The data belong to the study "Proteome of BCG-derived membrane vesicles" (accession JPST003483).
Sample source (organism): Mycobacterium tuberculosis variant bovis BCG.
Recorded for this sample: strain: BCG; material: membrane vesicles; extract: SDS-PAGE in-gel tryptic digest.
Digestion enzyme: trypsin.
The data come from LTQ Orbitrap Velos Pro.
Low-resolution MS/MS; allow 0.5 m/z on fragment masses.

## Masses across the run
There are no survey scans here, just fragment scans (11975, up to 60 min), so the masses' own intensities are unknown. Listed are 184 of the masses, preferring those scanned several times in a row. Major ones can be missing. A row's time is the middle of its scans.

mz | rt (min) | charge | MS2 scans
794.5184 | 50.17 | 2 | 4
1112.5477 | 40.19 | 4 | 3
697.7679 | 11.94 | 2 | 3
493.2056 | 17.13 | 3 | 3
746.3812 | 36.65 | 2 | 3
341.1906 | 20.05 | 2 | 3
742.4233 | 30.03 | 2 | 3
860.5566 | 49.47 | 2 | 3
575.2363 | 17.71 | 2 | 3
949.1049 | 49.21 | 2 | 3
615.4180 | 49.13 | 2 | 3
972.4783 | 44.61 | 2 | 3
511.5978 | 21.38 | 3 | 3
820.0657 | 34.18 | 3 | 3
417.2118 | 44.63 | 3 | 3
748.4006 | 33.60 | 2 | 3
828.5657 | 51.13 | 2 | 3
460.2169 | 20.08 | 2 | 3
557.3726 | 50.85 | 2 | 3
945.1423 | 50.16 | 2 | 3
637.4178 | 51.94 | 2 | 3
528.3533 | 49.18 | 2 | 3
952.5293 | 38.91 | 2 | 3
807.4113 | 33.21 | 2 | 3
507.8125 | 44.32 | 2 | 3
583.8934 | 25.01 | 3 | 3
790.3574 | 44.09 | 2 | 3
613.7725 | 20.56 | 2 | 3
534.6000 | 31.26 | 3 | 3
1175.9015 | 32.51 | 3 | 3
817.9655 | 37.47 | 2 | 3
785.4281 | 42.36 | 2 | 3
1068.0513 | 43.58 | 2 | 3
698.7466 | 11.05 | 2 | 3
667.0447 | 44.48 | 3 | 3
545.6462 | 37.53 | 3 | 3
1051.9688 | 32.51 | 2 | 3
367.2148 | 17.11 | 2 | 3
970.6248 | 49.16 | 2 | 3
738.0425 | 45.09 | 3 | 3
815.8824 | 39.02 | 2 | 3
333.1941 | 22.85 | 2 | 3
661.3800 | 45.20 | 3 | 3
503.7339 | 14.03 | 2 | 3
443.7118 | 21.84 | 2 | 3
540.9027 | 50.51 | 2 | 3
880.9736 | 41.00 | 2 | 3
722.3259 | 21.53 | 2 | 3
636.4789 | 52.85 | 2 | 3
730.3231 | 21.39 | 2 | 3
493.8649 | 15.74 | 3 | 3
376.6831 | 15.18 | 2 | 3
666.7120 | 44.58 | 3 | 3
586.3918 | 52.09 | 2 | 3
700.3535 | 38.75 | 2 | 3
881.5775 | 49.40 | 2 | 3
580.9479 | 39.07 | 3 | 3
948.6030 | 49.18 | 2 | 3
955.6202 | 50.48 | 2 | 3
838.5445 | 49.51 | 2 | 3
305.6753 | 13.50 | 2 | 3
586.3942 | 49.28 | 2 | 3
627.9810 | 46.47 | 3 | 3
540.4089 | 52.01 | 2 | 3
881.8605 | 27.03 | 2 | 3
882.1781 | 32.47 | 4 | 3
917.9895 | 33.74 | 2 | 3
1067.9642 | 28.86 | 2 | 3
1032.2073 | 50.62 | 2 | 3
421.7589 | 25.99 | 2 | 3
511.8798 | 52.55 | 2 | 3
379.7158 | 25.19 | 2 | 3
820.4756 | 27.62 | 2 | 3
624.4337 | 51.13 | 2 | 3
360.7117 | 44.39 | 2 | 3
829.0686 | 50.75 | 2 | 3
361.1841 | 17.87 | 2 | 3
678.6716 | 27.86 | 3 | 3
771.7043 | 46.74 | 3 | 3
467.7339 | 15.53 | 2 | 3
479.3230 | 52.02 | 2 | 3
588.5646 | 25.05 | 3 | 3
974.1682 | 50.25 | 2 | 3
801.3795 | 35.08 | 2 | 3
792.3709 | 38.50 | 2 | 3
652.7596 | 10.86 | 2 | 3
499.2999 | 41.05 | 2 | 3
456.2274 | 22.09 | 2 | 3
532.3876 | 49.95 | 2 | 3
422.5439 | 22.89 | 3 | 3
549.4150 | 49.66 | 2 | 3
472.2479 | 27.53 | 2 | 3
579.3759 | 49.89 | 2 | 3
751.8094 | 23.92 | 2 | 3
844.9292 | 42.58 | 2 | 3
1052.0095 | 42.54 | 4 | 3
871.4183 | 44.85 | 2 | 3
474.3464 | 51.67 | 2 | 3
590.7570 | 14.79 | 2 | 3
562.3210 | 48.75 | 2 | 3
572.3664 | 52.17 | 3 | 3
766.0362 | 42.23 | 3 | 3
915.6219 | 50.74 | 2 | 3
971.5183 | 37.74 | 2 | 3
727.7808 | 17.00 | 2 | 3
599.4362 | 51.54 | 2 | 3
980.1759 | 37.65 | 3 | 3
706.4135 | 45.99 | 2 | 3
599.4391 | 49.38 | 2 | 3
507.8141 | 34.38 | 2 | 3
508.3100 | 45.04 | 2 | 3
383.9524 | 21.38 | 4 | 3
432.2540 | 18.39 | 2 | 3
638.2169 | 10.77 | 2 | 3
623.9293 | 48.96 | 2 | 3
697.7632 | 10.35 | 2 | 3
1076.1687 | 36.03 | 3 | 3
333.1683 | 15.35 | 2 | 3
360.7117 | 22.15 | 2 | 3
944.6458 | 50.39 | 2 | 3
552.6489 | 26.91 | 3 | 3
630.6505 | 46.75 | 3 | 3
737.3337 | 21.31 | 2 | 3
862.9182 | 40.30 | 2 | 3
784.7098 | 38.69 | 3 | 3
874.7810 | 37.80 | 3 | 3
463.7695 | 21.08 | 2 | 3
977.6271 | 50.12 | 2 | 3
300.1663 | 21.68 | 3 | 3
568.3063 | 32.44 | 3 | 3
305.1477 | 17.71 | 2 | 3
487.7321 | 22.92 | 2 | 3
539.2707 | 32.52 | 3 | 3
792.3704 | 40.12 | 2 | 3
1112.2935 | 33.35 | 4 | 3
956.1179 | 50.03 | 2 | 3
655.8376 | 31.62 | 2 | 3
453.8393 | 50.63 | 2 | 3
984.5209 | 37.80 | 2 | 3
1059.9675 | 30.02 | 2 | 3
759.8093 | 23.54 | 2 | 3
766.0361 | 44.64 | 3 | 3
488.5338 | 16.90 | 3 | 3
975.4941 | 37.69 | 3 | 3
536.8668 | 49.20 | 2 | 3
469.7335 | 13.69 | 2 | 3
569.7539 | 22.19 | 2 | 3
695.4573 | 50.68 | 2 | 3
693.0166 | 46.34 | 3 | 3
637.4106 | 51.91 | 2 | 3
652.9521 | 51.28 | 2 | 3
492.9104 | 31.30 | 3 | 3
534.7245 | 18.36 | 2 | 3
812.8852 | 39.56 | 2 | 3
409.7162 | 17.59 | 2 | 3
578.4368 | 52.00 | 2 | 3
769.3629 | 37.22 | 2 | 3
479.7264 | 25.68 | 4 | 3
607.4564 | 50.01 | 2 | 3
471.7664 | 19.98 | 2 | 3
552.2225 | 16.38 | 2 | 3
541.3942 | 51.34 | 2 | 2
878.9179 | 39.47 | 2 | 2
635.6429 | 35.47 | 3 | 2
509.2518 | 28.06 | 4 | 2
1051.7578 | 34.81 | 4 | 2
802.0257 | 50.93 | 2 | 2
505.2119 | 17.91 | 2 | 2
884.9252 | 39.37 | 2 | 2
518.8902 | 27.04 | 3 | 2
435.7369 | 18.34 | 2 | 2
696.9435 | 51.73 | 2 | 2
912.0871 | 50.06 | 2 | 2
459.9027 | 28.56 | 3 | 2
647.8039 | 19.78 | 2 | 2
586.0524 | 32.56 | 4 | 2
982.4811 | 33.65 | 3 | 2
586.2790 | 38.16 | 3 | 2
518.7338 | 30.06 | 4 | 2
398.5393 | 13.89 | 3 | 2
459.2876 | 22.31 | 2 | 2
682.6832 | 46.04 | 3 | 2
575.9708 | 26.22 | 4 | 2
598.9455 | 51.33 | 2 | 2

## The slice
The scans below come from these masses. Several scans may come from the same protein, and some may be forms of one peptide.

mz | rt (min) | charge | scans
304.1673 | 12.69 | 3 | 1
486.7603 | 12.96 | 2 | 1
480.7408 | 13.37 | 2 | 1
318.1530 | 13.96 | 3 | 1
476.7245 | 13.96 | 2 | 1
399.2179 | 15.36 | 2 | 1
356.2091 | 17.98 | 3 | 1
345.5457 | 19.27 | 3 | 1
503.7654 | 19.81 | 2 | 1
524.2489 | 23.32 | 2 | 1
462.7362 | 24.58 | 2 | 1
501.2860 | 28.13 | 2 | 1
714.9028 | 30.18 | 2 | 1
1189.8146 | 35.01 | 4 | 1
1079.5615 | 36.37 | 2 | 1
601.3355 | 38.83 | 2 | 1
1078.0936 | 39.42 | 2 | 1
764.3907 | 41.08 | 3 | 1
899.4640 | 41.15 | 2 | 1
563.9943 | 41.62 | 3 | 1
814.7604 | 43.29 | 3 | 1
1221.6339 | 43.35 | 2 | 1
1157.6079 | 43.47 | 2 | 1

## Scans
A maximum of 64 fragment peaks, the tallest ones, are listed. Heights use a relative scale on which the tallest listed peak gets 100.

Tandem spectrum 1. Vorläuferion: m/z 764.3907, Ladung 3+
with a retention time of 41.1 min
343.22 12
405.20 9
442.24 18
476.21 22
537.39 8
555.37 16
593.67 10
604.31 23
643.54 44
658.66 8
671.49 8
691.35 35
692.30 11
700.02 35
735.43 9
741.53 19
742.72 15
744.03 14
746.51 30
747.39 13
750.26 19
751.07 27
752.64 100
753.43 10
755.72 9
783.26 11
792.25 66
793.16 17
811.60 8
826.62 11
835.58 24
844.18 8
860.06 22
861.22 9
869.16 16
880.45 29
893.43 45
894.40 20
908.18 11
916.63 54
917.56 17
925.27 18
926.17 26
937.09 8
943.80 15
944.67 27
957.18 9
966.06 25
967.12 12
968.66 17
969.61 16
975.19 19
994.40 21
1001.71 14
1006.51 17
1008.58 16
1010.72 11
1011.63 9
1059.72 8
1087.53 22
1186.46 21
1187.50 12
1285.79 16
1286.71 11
Ions assigned:
405.20  y3
476.21  y4
604.31  y5
691.35  y6
792.25  y7
893.43  y8
1006.51  y9
811.60  y15++
869.16  y16++
975.19  y18++
1010.72  y19++
343.22  b4
442.24  b5
555.37  b6
1087.53  b11
1285.79  b13
643.54  b13++
700.02  b14++
1008.58  b20++
916.63  y17-H2O++
537.39  b6-H2O
741.53  b15-H2O++
835.58  b17-H2O++
692.30  y6 13C
793.16  y7 13C
894.40  y8 13C
1286.71  b13 13C
Likeliest peptide: TGLAVLDC[Carbamidomethyl]AADVVLTTSQAETR (near certain)
Protein: Probable long-chain-fatty-acid--AMP ligase FadD30 (fadD30, P9WQ57)

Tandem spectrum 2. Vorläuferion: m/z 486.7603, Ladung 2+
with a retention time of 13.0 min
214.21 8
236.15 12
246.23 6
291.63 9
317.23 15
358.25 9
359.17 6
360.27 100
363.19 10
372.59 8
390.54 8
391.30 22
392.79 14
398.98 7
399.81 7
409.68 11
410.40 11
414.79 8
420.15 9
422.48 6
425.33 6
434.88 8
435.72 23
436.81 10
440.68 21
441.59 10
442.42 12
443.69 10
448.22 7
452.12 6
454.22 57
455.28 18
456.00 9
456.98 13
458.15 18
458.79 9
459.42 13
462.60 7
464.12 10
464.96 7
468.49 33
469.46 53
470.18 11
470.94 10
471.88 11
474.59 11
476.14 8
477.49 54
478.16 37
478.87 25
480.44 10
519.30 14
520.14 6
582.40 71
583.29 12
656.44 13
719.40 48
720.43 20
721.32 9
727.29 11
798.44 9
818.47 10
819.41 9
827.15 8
Ions assigned:
246.23  y2
317.23  y3
454.22  y4
582.40  y5
719.40  y6
360.27  y6++
818.47  y7
391.30  b4
519.30  b5
656.44  b6
727.29  b7
798.44  b8
236.15  b3-H2O
477.49  prec-H2O++
455.28  y4 13C
520.14  b5 13C
583.29  y5 13C
720.43  y6 13C
Likeliest peptide: GPVHQHAAR (near certain)
Protein: Alanine aminotransferase (aspC, P9WQ91)

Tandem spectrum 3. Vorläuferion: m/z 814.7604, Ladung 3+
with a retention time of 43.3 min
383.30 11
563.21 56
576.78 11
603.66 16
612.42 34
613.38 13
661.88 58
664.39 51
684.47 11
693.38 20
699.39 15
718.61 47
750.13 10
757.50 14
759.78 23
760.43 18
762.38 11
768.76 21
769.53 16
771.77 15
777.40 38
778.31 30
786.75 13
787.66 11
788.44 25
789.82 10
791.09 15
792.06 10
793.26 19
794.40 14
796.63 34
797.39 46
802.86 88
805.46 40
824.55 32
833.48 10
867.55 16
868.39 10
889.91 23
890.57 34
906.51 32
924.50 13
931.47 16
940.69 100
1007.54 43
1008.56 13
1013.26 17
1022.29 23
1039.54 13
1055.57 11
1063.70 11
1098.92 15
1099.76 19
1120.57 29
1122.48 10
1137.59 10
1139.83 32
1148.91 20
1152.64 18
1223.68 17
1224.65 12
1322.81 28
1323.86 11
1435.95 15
Ions assigned:
563.21  y5
664.39  y6
777.40  y7
906.51  y8
1007.54  y9
1120.57  y10
788.44  y15++
1022.29  y20++
1122.48  y22++
867.55  b9
924.50  b10
1039.54  b11
1152.64  b12
576.78  b12++
1223.68  b13
612.42  b13++
1322.81  b14
661.88  b14++
1435.95  b15
718.61  b15++
833.48  b17++
889.91  b18++
940.69  b19++
1055.57  b21++
1013.26  y20-H2O++
1063.70  y21-H2O++
383.30  b4-NH3
824.55  b17-H2O++
1139.83  b23-H2O++
1148.91  b23++ or y23-H2O++
868.39  b9 13C
1008.56  y9 13C
1224.65  b13 13C
1323.86  b14 13C
Likeliest peptide: QAVTPADAIGDIAVITELTDDSVK (near certain)
Protein: NAD-specific glutamate dehydrogenase (gdh, O53203)

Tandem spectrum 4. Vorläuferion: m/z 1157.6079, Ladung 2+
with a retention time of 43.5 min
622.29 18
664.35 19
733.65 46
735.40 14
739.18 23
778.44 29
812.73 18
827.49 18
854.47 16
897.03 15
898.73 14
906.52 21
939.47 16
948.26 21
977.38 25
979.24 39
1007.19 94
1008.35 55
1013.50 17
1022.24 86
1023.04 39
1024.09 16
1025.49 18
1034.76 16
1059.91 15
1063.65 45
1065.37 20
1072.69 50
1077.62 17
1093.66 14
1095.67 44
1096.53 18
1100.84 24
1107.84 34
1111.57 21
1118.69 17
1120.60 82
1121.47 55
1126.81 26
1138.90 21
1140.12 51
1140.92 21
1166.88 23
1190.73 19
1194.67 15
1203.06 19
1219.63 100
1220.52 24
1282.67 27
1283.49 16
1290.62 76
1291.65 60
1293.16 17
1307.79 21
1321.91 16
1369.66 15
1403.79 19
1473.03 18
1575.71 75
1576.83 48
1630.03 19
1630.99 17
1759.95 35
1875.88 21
Compared with scan 3, the neutral mass is about 128.06 Da lighter. The peaks in common include that scan's y6, y8, y10 and y20++. Shifted by that mass: scan 3's b13 to 1095.67 (b12 here), b14 to 1194.67 (b13 here), b15 to 1307.79 (b14 here).
Ions assigned:
664.35  y6
906.52  y8
1120.60  y10
1219.63  y11
1290.62  y12
1403.79  y13
1575.71  y15
1759.95  y17
1022.24  y20++
1072.69  y21++
1095.67  b12
1194.67  b13
1307.79  b14
778.44  b9-H2O
1077.62  b12-H2O
1096.53  b12 13C
1121.47  y10 13C
1220.52  y11 13C
1291.65  y12 13C
1576.83  y15 13C
Likeliest peptide: AVTPADAIGDIAVITELTDDSVK (near certain)
Protein: NAD-specific glutamate dehydrogenase (gdh, O53203)

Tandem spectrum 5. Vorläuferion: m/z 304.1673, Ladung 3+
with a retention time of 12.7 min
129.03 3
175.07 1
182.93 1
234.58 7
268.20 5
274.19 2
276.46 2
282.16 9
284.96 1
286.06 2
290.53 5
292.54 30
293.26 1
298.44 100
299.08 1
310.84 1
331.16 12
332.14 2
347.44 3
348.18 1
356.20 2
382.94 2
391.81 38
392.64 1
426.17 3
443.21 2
Ions assigned:
331.16  y3
234.58  y4++
292.54  y5++
356.20  y6++
391.81  y7++
290.53  b5++
426.17  b4-NH3
298.44  prec-H2O+++
Likeliest peptide: KAQDHGVR (near certain)
Protein: Small ribosomal subunit protein uS11 (rpsK, P9WH65)

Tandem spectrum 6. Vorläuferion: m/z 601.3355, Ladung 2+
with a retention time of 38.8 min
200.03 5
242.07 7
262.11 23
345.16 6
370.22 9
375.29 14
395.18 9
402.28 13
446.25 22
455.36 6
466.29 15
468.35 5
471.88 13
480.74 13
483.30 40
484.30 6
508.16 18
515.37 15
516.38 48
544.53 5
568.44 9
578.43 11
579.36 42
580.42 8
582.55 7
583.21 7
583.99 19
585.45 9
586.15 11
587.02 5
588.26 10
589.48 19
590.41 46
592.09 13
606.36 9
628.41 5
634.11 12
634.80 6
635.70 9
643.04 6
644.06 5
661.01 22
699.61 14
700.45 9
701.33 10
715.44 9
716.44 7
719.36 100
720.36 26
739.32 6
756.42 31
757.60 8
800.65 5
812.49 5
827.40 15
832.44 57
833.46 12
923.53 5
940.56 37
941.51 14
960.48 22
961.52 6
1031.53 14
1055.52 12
Ions assigned:
262.11  y2
375.29  y3
446.25  y4
606.36  y5
719.36  y6
832.44  y7
960.48  y8
480.74  y8++
1031.53  y9
516.38  y9++
242.07  b3
370.22  b4
483.30  b5
756.42  b7
827.40  b8
940.56  b9
1055.52  b10
588.26  y5-H2O
701.33  y6-H2O
466.29  b5-NH3
578.43  b6-H2O
579.36  b6-NH3
739.32  b7-NH3
923.53  b9-NH3
455.36  a5
484.30  b5 13C
580.42  b6-NH3 13C
720.36  y6 13C
757.60  b7 13C
833.46  y7 13C
941.51  b9 13C
961.52  y8 13C
Likeliest peptide: GLAQLLC[Carbamidomethyl]AIDK (near certain)
Protein: tRNA (guanine-N(7)-)-methyltransferase (trmB, P9WFY9)

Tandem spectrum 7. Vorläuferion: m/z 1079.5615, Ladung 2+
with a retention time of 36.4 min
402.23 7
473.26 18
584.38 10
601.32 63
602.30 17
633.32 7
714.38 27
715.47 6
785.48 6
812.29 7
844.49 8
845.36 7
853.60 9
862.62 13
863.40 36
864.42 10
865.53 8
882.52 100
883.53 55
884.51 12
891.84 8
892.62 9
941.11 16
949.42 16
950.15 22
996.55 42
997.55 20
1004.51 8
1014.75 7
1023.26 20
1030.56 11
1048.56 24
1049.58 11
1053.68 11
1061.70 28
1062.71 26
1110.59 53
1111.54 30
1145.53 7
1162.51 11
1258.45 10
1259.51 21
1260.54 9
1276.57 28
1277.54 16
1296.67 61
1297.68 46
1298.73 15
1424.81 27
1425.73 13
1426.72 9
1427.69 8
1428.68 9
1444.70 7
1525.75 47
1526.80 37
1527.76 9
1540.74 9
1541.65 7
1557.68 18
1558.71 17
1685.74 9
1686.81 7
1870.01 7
Ions assigned:
402.23  y3
473.26  y4
601.32  y5
714.38  y6
785.48  y7
882.52  y8
996.55  y9
1110.59  y10
1296.67  y11
1424.81  y12
1525.75  y13
863.40  y15++
891.84  y16++
949.42  y17++
1023.26  y18++
633.32  b6
1048.56  b9
1162.51  b10
1276.57  b11
1444.70  b13
1557.68  b14
1685.74  b15
1870.01  b17
584.38  y5-NH3
844.49  b8-H2O
1030.56  b9-H2O
1145.53  b10-NH3
1259.51  b11-NH3
1540.74  b14-NH3
602.30  y5 13C
715.47  y6 13C
883.53  y8 13C
997.55  y9 13C
1049.58  b9 13C
1111.54  y10 13C
1260.54  b11-NH3 13C
1277.54  b11 13C
1297.68  y11 13C
1425.73  y12 13C
1526.80  y13 13C
1541.65  b14-NH3 13C
1558.71  b14 13C
1686.81  b15 13C
Likeliest peptide: IFN[Deamidated]GSITQWNNPAIQALNR (very likely)
Protein: Phosphate-binding protein PstS 3 (pstS3, P9WGT7)

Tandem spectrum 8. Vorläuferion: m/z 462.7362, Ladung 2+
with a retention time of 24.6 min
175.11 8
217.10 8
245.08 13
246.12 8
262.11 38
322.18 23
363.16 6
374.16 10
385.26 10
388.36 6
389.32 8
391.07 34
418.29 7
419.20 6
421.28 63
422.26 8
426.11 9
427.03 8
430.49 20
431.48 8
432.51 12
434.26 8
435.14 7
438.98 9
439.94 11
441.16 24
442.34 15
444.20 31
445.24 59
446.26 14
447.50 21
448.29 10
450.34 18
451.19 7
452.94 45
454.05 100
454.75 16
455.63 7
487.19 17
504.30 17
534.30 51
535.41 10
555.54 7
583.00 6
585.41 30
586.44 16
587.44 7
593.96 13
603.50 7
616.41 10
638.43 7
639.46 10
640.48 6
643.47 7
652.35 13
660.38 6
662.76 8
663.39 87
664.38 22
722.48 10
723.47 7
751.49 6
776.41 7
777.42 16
Ions assigned:
175.11  y1
322.18  y2
421.28  y3
534.30  y4
663.39  y5
777.42  y6
389.32  y6++
262.11  b2
391.07  b3
504.30  b4
245.08  b2-NH3
374.16  b3-NH3
487.19  b4-NH3
585.41  b5-H2O
363.16  a3
454.05  prec-H2O++
422.26  y3 13C
535.41  y4 13C
664.38  y5 13C
Likeliest peptide: FNELVM[Oxidation]R (near certain)
Protein: NAD-specific glutamate dehydrogenase (gdh, O53203)

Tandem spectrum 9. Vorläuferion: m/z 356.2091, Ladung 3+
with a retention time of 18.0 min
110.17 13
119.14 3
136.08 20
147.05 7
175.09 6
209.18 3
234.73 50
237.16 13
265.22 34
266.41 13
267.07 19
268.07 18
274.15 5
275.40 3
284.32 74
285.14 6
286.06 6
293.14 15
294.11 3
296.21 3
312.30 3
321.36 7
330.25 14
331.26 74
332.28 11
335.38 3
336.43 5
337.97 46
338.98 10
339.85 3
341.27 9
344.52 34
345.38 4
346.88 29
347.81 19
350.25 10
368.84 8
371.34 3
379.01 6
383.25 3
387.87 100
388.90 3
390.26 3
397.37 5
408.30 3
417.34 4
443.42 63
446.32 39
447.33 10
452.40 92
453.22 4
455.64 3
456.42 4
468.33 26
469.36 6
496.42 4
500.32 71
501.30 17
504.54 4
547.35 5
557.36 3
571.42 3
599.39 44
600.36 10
Ions assigned:
175.09  y1
274.15  y2
331.26  y3
468.33  y4
234.73  y4++
284.32  y5++
371.34  b3
500.32  b4
599.39  b5
368.84  b6++
265.22  b7+++
350.25  prec-H2O+++
110.17  imm(H)
469.36  y4 13C
501.30  b4 13C
600.36  b5 13C
Likeliest peptide: RLTEVHGVR (near certain)
Protein: HTH-type transcriptional regulator RamB (ramB, P9WMI1)

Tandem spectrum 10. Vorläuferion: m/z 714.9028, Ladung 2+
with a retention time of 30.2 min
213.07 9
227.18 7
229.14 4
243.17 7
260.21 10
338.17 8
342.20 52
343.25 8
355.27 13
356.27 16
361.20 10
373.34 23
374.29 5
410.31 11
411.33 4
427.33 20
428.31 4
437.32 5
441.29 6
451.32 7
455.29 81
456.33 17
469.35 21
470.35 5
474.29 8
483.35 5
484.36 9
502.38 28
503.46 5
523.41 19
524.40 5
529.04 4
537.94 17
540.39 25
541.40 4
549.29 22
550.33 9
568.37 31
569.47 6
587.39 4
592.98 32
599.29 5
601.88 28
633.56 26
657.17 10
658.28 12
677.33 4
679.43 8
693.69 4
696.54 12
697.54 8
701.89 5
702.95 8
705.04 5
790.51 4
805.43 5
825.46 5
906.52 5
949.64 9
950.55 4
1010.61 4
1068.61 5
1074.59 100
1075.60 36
Ions assigned:
361.20  y3
474.29  y4
587.39  y5
805.43  y7
906.52  y8
1074.59  y10
537.94  y10++
601.88  y11++
227.18  b2
355.27  b3
523.41  b5
1068.61  b10
592.98  y11-H2O++
338.17  b3-NH3
825.46  b8-NH3
658.28  y6 or y12++
524.40  b5 13C
1075.60  y10 13C
Likeliest peptide: LLQPATM[Oxidation]ALIADR (near certain)
Protein: tRNA (guanine-N(7)-)-methyltransferase (trmB, P9WFY9)

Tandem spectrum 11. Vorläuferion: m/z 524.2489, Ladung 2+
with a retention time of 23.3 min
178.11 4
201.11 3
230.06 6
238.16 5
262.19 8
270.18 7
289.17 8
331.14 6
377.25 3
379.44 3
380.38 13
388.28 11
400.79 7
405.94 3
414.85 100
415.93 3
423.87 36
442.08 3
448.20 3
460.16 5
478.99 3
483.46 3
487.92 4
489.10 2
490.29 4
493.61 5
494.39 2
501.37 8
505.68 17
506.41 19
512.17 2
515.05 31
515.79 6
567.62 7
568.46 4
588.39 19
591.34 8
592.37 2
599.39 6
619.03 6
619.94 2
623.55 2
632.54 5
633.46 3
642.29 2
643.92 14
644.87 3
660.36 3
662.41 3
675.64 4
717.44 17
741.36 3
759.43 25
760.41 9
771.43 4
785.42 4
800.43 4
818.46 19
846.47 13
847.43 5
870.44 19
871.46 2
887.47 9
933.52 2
Ions assigned: none made
Likeliest peptide: no peptide assigned

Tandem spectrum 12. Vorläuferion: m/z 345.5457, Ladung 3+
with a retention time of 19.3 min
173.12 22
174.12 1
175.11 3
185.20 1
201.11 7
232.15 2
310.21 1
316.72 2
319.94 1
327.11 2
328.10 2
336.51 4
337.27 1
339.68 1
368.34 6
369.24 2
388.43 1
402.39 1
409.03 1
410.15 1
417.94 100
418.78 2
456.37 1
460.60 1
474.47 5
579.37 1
Ions assigned:
175.11  y1
368.34  y6++
417.94  y7++
474.47  y8++
316.72  y8+++
201.11  b2
173.12  a2
Likeliest peptide: SLVRPLHGR (near certain)
Protein: Large ribosomal subunit protein uL2 (rplB, P9WHA5)

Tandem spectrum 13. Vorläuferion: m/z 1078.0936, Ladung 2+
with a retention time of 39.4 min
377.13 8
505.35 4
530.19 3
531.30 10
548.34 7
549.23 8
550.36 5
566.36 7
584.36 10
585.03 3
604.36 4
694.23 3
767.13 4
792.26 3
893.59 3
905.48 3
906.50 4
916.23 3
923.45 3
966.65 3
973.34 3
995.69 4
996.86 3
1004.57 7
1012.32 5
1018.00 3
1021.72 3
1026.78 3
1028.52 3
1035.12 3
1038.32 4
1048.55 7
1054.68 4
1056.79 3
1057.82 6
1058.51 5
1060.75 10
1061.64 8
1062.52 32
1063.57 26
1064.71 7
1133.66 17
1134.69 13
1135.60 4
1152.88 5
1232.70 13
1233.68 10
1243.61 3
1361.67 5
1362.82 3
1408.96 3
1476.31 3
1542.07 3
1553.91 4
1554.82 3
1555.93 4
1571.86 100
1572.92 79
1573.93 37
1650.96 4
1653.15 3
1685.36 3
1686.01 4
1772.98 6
Ions assigned:
377.13  y3
505.35  y5
604.36  y6
1062.52  y10
1133.66  y11
1232.70  y12
1361.67  y13
1571.86  y15
584.36  b7
923.45  b10
1650.96  b17
1553.91  y15-H2O
566.36  b7-H2O
905.48  b10-H2O
1004.57  b11-H2O
1063.57  y10 13C
1134.69  y11 13C
1233.68  y12 13C
1362.82  y13 13C
1572.92  y15 13C
Likeliest peptide: GPGATSIPLEVAPFTLVGATTR (very likely)
Protein: Holliday junction branch migration complex subunit RuvB (ruvB, P9WGW1)

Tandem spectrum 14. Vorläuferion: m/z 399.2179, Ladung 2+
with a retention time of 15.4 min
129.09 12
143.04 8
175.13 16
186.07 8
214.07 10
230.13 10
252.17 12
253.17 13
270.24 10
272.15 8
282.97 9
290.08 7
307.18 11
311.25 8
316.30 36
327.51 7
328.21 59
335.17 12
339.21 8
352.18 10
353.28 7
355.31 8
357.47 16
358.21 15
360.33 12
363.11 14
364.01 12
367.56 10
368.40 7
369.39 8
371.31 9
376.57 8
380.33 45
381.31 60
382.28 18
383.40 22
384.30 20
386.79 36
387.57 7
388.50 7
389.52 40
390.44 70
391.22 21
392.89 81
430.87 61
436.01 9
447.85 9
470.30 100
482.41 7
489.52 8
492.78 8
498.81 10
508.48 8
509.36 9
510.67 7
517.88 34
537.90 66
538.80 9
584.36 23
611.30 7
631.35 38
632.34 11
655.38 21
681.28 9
Ions assigned:
175.13  y1
272.15  y2
470.30  y4
584.36  y5
655.38  y6
143.04  b2
214.07  b3
328.21  b4
186.07  a3
390.44  prec-H2O++
Likeliest peptide: AAANPTPR (near certain)
Protein: Uncharacterized HTH-type transcriptional regulator Rv0043c (Rv0043c, P9WMG9)

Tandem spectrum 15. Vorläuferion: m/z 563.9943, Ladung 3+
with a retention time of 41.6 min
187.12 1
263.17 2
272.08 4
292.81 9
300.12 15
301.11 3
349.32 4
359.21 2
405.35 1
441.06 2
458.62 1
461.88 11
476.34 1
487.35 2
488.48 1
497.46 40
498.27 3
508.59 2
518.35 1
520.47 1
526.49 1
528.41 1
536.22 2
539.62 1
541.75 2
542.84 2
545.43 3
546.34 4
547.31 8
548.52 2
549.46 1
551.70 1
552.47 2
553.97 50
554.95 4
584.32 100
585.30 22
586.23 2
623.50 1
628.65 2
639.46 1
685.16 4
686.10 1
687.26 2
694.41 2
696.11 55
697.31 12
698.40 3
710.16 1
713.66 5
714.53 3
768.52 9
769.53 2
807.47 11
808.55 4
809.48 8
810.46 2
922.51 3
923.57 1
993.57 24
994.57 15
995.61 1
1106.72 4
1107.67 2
Ions assigned:
359.21  y3
584.32  y5
292.81  y5++
768.52  y7
696.11  y13++
300.12  b2
809.48  b7
922.51  b8
461.88  b8++
993.57  b9
497.46  b9++
1106.72  b10
553.97  b10++
585.30  y5 13C
769.53  y7 13C
810.46  b7 13C
923.57  b8 13C
1107.67  b10 13C
Likeliest peptide: LWPELGLLALPQSPR (near certain)
Protein: tRNA (guanine-N(7)-)-methyltransferase (trmB, P9WFY9)

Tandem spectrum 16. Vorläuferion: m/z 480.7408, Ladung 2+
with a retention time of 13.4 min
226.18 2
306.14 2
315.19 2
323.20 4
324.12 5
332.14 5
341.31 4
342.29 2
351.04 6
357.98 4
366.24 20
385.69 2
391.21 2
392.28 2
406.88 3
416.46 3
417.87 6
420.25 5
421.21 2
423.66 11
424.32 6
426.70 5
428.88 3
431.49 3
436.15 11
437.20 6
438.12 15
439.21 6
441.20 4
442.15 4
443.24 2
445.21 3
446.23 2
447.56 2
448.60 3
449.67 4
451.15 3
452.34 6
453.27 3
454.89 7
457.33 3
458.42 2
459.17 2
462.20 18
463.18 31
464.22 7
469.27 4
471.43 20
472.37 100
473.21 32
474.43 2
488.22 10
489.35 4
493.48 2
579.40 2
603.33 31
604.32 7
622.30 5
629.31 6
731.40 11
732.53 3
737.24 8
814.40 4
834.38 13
Ions assigned:
332.14  y3
488.22  y5
603.33  y6
731.40  y7
366.24  y7++
423.66  y8++
629.31  b6
814.40  b8
489.35  y5 13C
604.32  y6 13C
732.53  y7 13C
Likeliest peptide: NDKDGVNAK (near certain)
Protein: Large ribosomal subunit protein uL2 (rplB, P9WHA5)

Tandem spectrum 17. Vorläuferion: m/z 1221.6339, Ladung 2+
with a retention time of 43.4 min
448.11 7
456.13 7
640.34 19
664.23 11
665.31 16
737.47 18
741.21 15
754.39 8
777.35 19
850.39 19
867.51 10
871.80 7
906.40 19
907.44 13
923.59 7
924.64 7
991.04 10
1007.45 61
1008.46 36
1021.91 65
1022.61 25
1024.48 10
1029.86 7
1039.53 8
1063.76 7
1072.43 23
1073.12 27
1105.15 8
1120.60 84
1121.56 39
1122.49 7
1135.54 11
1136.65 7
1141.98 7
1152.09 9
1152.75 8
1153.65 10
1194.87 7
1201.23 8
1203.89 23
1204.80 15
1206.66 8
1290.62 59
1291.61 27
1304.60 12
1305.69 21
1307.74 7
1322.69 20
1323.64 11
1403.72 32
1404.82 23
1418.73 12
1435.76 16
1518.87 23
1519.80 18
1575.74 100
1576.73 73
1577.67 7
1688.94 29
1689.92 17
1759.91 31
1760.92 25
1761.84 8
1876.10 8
Same neutral mass as scan 3, at another charge and at about the same time. Recurring here: scan 3's b12, b14, b15, y6, y7, y9, y10 and y20++.
Ions assigned:
448.11  y4
664.23  y6
777.35  y7
1007.45  y9
1120.60  y10
1290.62  y12
1403.72  y13
1575.74  y15
1688.94  y16
1759.91  y17
1021.91  y20++
1072.43  y21++
754.39  b8
867.51  b9
924.64  b10
1039.53  b11
1152.75  b12
1322.69  b14
1435.76  b15
1063.76  y21-H2O++
665.31  b7-H2O
850.39  b9-NH3
1135.54  b12-NH3
1206.66  b13-NH3
1304.60  b14-H2O
1305.69  b14-NH3
1418.73  b15-NH3
906.40  y8 or b10-H2O
1518.87  y14 or b16-H2O
1008.46  y9 13C
1121.56  y10 13C
1136.65  b12-NH3 13C
1291.61  y12 13C
1323.64  b14 13C
1404.82  y13 13C
1576.73  y15 13C
1689.92  y16 13C
Likeliest peptide: QAVTPADAIGDIAVITELTDDSVK (near certain)
Protein: NAD-specific glutamate dehydrogenase (gdh, O53203)

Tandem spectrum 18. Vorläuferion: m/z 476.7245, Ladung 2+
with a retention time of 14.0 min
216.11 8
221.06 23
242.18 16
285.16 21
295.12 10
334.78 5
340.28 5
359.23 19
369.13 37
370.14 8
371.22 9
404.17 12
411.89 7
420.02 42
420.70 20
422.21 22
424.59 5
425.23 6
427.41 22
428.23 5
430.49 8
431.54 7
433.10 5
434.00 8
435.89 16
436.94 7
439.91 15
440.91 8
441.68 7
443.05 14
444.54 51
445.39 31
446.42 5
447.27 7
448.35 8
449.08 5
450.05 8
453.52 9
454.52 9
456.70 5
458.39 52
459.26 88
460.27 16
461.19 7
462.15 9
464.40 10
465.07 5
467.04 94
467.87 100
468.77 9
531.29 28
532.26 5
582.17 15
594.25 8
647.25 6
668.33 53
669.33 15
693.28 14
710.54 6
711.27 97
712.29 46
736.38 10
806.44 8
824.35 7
Ions assigned:
359.23  y3
531.29  y5
668.33  y6
334.78  y6++
285.16  b2
422.21  b3
594.25  b5
404.17  b3-H2O
467.87  prec-H2O++
532.26  y5 13C
669.33  y6 13C
Likeliest peptide: M[Oxidation]HHGDLAR (very likely)
Protein: HTH-type transcriptional regulator RamB (ramB, P9WMI1)

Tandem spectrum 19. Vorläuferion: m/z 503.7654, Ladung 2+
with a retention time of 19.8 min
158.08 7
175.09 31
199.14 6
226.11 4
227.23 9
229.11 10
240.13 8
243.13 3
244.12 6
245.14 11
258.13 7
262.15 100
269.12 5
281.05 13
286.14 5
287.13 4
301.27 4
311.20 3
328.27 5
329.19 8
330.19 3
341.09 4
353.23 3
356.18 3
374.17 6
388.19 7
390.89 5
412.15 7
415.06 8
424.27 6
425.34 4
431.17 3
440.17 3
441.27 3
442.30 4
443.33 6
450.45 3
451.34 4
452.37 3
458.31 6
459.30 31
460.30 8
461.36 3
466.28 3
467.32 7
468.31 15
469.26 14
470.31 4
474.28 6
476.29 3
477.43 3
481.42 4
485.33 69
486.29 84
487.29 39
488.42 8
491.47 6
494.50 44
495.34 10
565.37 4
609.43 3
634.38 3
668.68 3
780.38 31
Ions assigned: none made
Likeliest peptide: not identified

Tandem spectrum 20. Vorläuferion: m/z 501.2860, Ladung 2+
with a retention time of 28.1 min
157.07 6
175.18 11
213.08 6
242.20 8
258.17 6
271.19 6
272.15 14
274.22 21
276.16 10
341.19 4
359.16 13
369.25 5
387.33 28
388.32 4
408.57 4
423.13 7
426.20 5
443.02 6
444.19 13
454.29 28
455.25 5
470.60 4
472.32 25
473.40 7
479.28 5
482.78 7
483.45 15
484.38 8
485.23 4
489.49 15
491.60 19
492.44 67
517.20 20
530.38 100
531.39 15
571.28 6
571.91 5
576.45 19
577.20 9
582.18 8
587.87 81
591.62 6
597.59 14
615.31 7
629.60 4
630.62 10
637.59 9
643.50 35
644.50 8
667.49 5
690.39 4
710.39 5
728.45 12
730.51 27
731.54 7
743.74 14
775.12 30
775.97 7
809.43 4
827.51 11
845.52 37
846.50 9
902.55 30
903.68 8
Ions assigned:
175.18  y1
274.22  y2
472.32  y4
845.52  y7
530.38  b4
728.45  b6
827.51  b7
157.07  y1-H2O
710.39  b6-H2O
809.43  b7-H2O
492.44  prec-H2O++
473.40  y4 13C
531.39  b4 13C
846.50  y7 13C
Likeliest peptide: RC[Propionamide]AQVVVR (toss-up)
Protein: Uncharacterized protein (ERS027646_03948, A0A655FWK6), if the peptide is right

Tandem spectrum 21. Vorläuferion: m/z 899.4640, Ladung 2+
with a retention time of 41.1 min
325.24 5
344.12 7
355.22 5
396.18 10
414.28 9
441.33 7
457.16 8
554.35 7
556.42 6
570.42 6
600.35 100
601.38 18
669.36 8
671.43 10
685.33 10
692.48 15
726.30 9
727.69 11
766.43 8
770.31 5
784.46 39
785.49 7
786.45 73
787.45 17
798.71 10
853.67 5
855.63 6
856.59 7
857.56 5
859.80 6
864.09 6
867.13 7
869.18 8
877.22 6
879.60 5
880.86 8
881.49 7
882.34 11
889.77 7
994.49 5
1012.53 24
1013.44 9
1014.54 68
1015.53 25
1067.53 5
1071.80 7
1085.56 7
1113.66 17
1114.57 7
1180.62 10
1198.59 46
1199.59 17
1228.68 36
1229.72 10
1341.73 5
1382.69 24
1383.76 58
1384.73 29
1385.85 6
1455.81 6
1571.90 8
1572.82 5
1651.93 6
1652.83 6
Ions assigned:
600.35  y5
786.45  y6
1014.54  y8
1113.66  y9
1228.68  y10
1341.73  y11
671.43  y11++
1571.90  y13
457.16  b4
570.42  b5
685.33  b6
784.46  b7
1012.53  b9
1198.59  b10
1651.93  b14
766.43  b7-H2O
879.60  b8-H2O
994.49  b9-H2O
1180.62  b10-H2O
601.38  y5 13C
785.49  b7 13C
787.45  y6 13C
1013.44  b9 13C
1015.53  y8 13C
1114.57  y9 13C
1199.59  b10 13C
1229.72  y10 13C
1572.82  y13 13C
1652.83  b14 13C
Likeliest peptide: LLDDLDVLDWPEQVK (near certain)
Protein: Leucine--tRNA ligase (leuS, P9WFV1)

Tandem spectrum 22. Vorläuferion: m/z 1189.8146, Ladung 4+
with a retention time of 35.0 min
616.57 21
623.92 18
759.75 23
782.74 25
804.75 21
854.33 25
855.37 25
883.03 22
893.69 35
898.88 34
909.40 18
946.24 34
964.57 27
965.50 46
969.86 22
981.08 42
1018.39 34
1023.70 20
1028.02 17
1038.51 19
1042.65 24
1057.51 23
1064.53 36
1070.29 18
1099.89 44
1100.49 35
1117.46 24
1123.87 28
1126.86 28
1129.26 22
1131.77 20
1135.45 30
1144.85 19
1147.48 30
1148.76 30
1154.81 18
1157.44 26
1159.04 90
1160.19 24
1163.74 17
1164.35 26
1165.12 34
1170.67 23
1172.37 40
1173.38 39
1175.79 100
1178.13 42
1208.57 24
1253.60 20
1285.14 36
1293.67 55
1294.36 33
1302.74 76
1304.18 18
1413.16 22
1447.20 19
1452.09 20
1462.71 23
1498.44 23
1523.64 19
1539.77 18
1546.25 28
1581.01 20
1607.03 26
Ions assigned: none made
Likeliest peptide: unidentified

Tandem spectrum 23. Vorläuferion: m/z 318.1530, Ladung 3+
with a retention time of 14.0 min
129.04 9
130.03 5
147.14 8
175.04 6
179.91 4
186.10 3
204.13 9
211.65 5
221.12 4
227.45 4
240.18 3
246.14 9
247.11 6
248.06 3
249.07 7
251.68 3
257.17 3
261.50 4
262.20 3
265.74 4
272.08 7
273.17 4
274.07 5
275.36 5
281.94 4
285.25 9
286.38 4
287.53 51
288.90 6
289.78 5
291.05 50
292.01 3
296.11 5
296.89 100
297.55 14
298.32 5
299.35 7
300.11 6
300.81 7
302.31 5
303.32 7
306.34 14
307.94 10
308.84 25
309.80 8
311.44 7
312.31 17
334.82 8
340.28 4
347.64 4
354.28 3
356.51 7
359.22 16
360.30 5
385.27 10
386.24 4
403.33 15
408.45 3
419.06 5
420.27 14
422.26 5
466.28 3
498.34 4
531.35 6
The same neutral mass as scan 18, in a different charge state and at about the same time. Shared peaks include scan 18's b2, y3 and y5.
Ions assigned:
175.04  y1
246.14  y2
359.22  y3
531.35  y5
403.33  y7++
285.25  b2
297.55  b5++
312.31  prec-H2O+++
360.30  y3 13C
Likeliest peptide: M[Oxidation]HHGDLAR (near certain)
Protein: HTH-type transcriptional regulator RamB (ramB, P9WMI1)

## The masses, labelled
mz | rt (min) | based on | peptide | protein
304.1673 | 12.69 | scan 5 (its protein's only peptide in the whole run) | KAQDHGVR | rpsK (rests on one peptide)
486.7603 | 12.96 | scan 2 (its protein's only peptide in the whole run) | GPVHQHAAR | aspC (rests on one peptide)
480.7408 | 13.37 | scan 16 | NDKDGVNAK | rplB
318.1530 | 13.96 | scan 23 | M[Oxidation]HHGDLAR | ramB
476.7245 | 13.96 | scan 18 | M[Oxidation]HHGDLAR | ramB
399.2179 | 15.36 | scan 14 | AAANPTPR | Rv0043c
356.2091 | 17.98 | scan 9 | RLTEVHGVR | ramB
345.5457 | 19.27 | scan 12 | SLVRPLHGR | rplB
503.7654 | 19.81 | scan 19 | no label | -
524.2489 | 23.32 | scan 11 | no label | -
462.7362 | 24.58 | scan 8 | FNELVM[Oxidation]R | gdh
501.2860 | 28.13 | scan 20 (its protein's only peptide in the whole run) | RC[Propionamide]AQVVVR (uncertain) | Uncharacterized protein (A0A655FWK6), if the peptide is right (rests on one peptide)
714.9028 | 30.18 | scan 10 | LLQPATM[Oxidation]ALIADR | trmB
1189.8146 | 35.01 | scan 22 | no label | -
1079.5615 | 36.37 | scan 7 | IFN[Deamidated]GSITQWNNPAIQALNR | pstS3
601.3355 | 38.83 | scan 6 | GLAQLLC[Carbamidomethyl]AIDK | trmB
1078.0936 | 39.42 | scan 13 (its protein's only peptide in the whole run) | GPGATSIPLEVAPFTLVGATTR | ruvB (rests on one peptide)
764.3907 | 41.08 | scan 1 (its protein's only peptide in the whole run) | TGLAVLDC[Carbamidomethyl]AADVVLTTSQAETR | fadD30 (rests on one peptide)
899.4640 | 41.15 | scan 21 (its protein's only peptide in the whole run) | LLDDLDVLDWPEQVK | leuS (rests on one peptide)
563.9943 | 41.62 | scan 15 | LWPELGLLALPQSPR | trmB
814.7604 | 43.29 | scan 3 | QAVTPADAIGDIAVITELTDDSVK | gdh
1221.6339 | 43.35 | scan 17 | QAVTPADAIGDIAVITELTDDSVK | gdh
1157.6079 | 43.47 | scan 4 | AVTPADAIGDIAVITELTDDSVK | gdh

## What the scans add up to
- Scans 3, 4, 8 and 17: 3 peptides of NAD-specific glutamate dehydrogenase (gdh, O53203). These scans cover residues 522-545 and 646-652 of its 1624 residues.
- Scans 6, 10 and 15: 3 peptides of tRNA (guanine-N(7)-)-methyltransferase (trmB, P9WFY9). These scans cover residues 49-63, 112-122 and 171-183 of its 263 residues.
- Scans 9, 18 and 23: 2 peptides of HTH-type transcriptional regulator RamB (ramB, P9WMI1). These scans cover residues 173-180 and 185-193 of its 474 residues.
- Scans 12 and 16: 2 peptides of Large ribosomal subunit protein uL2 (rplB, P9WHA5). These scans cover residues 32-40 and 70-78 of its 280 residues.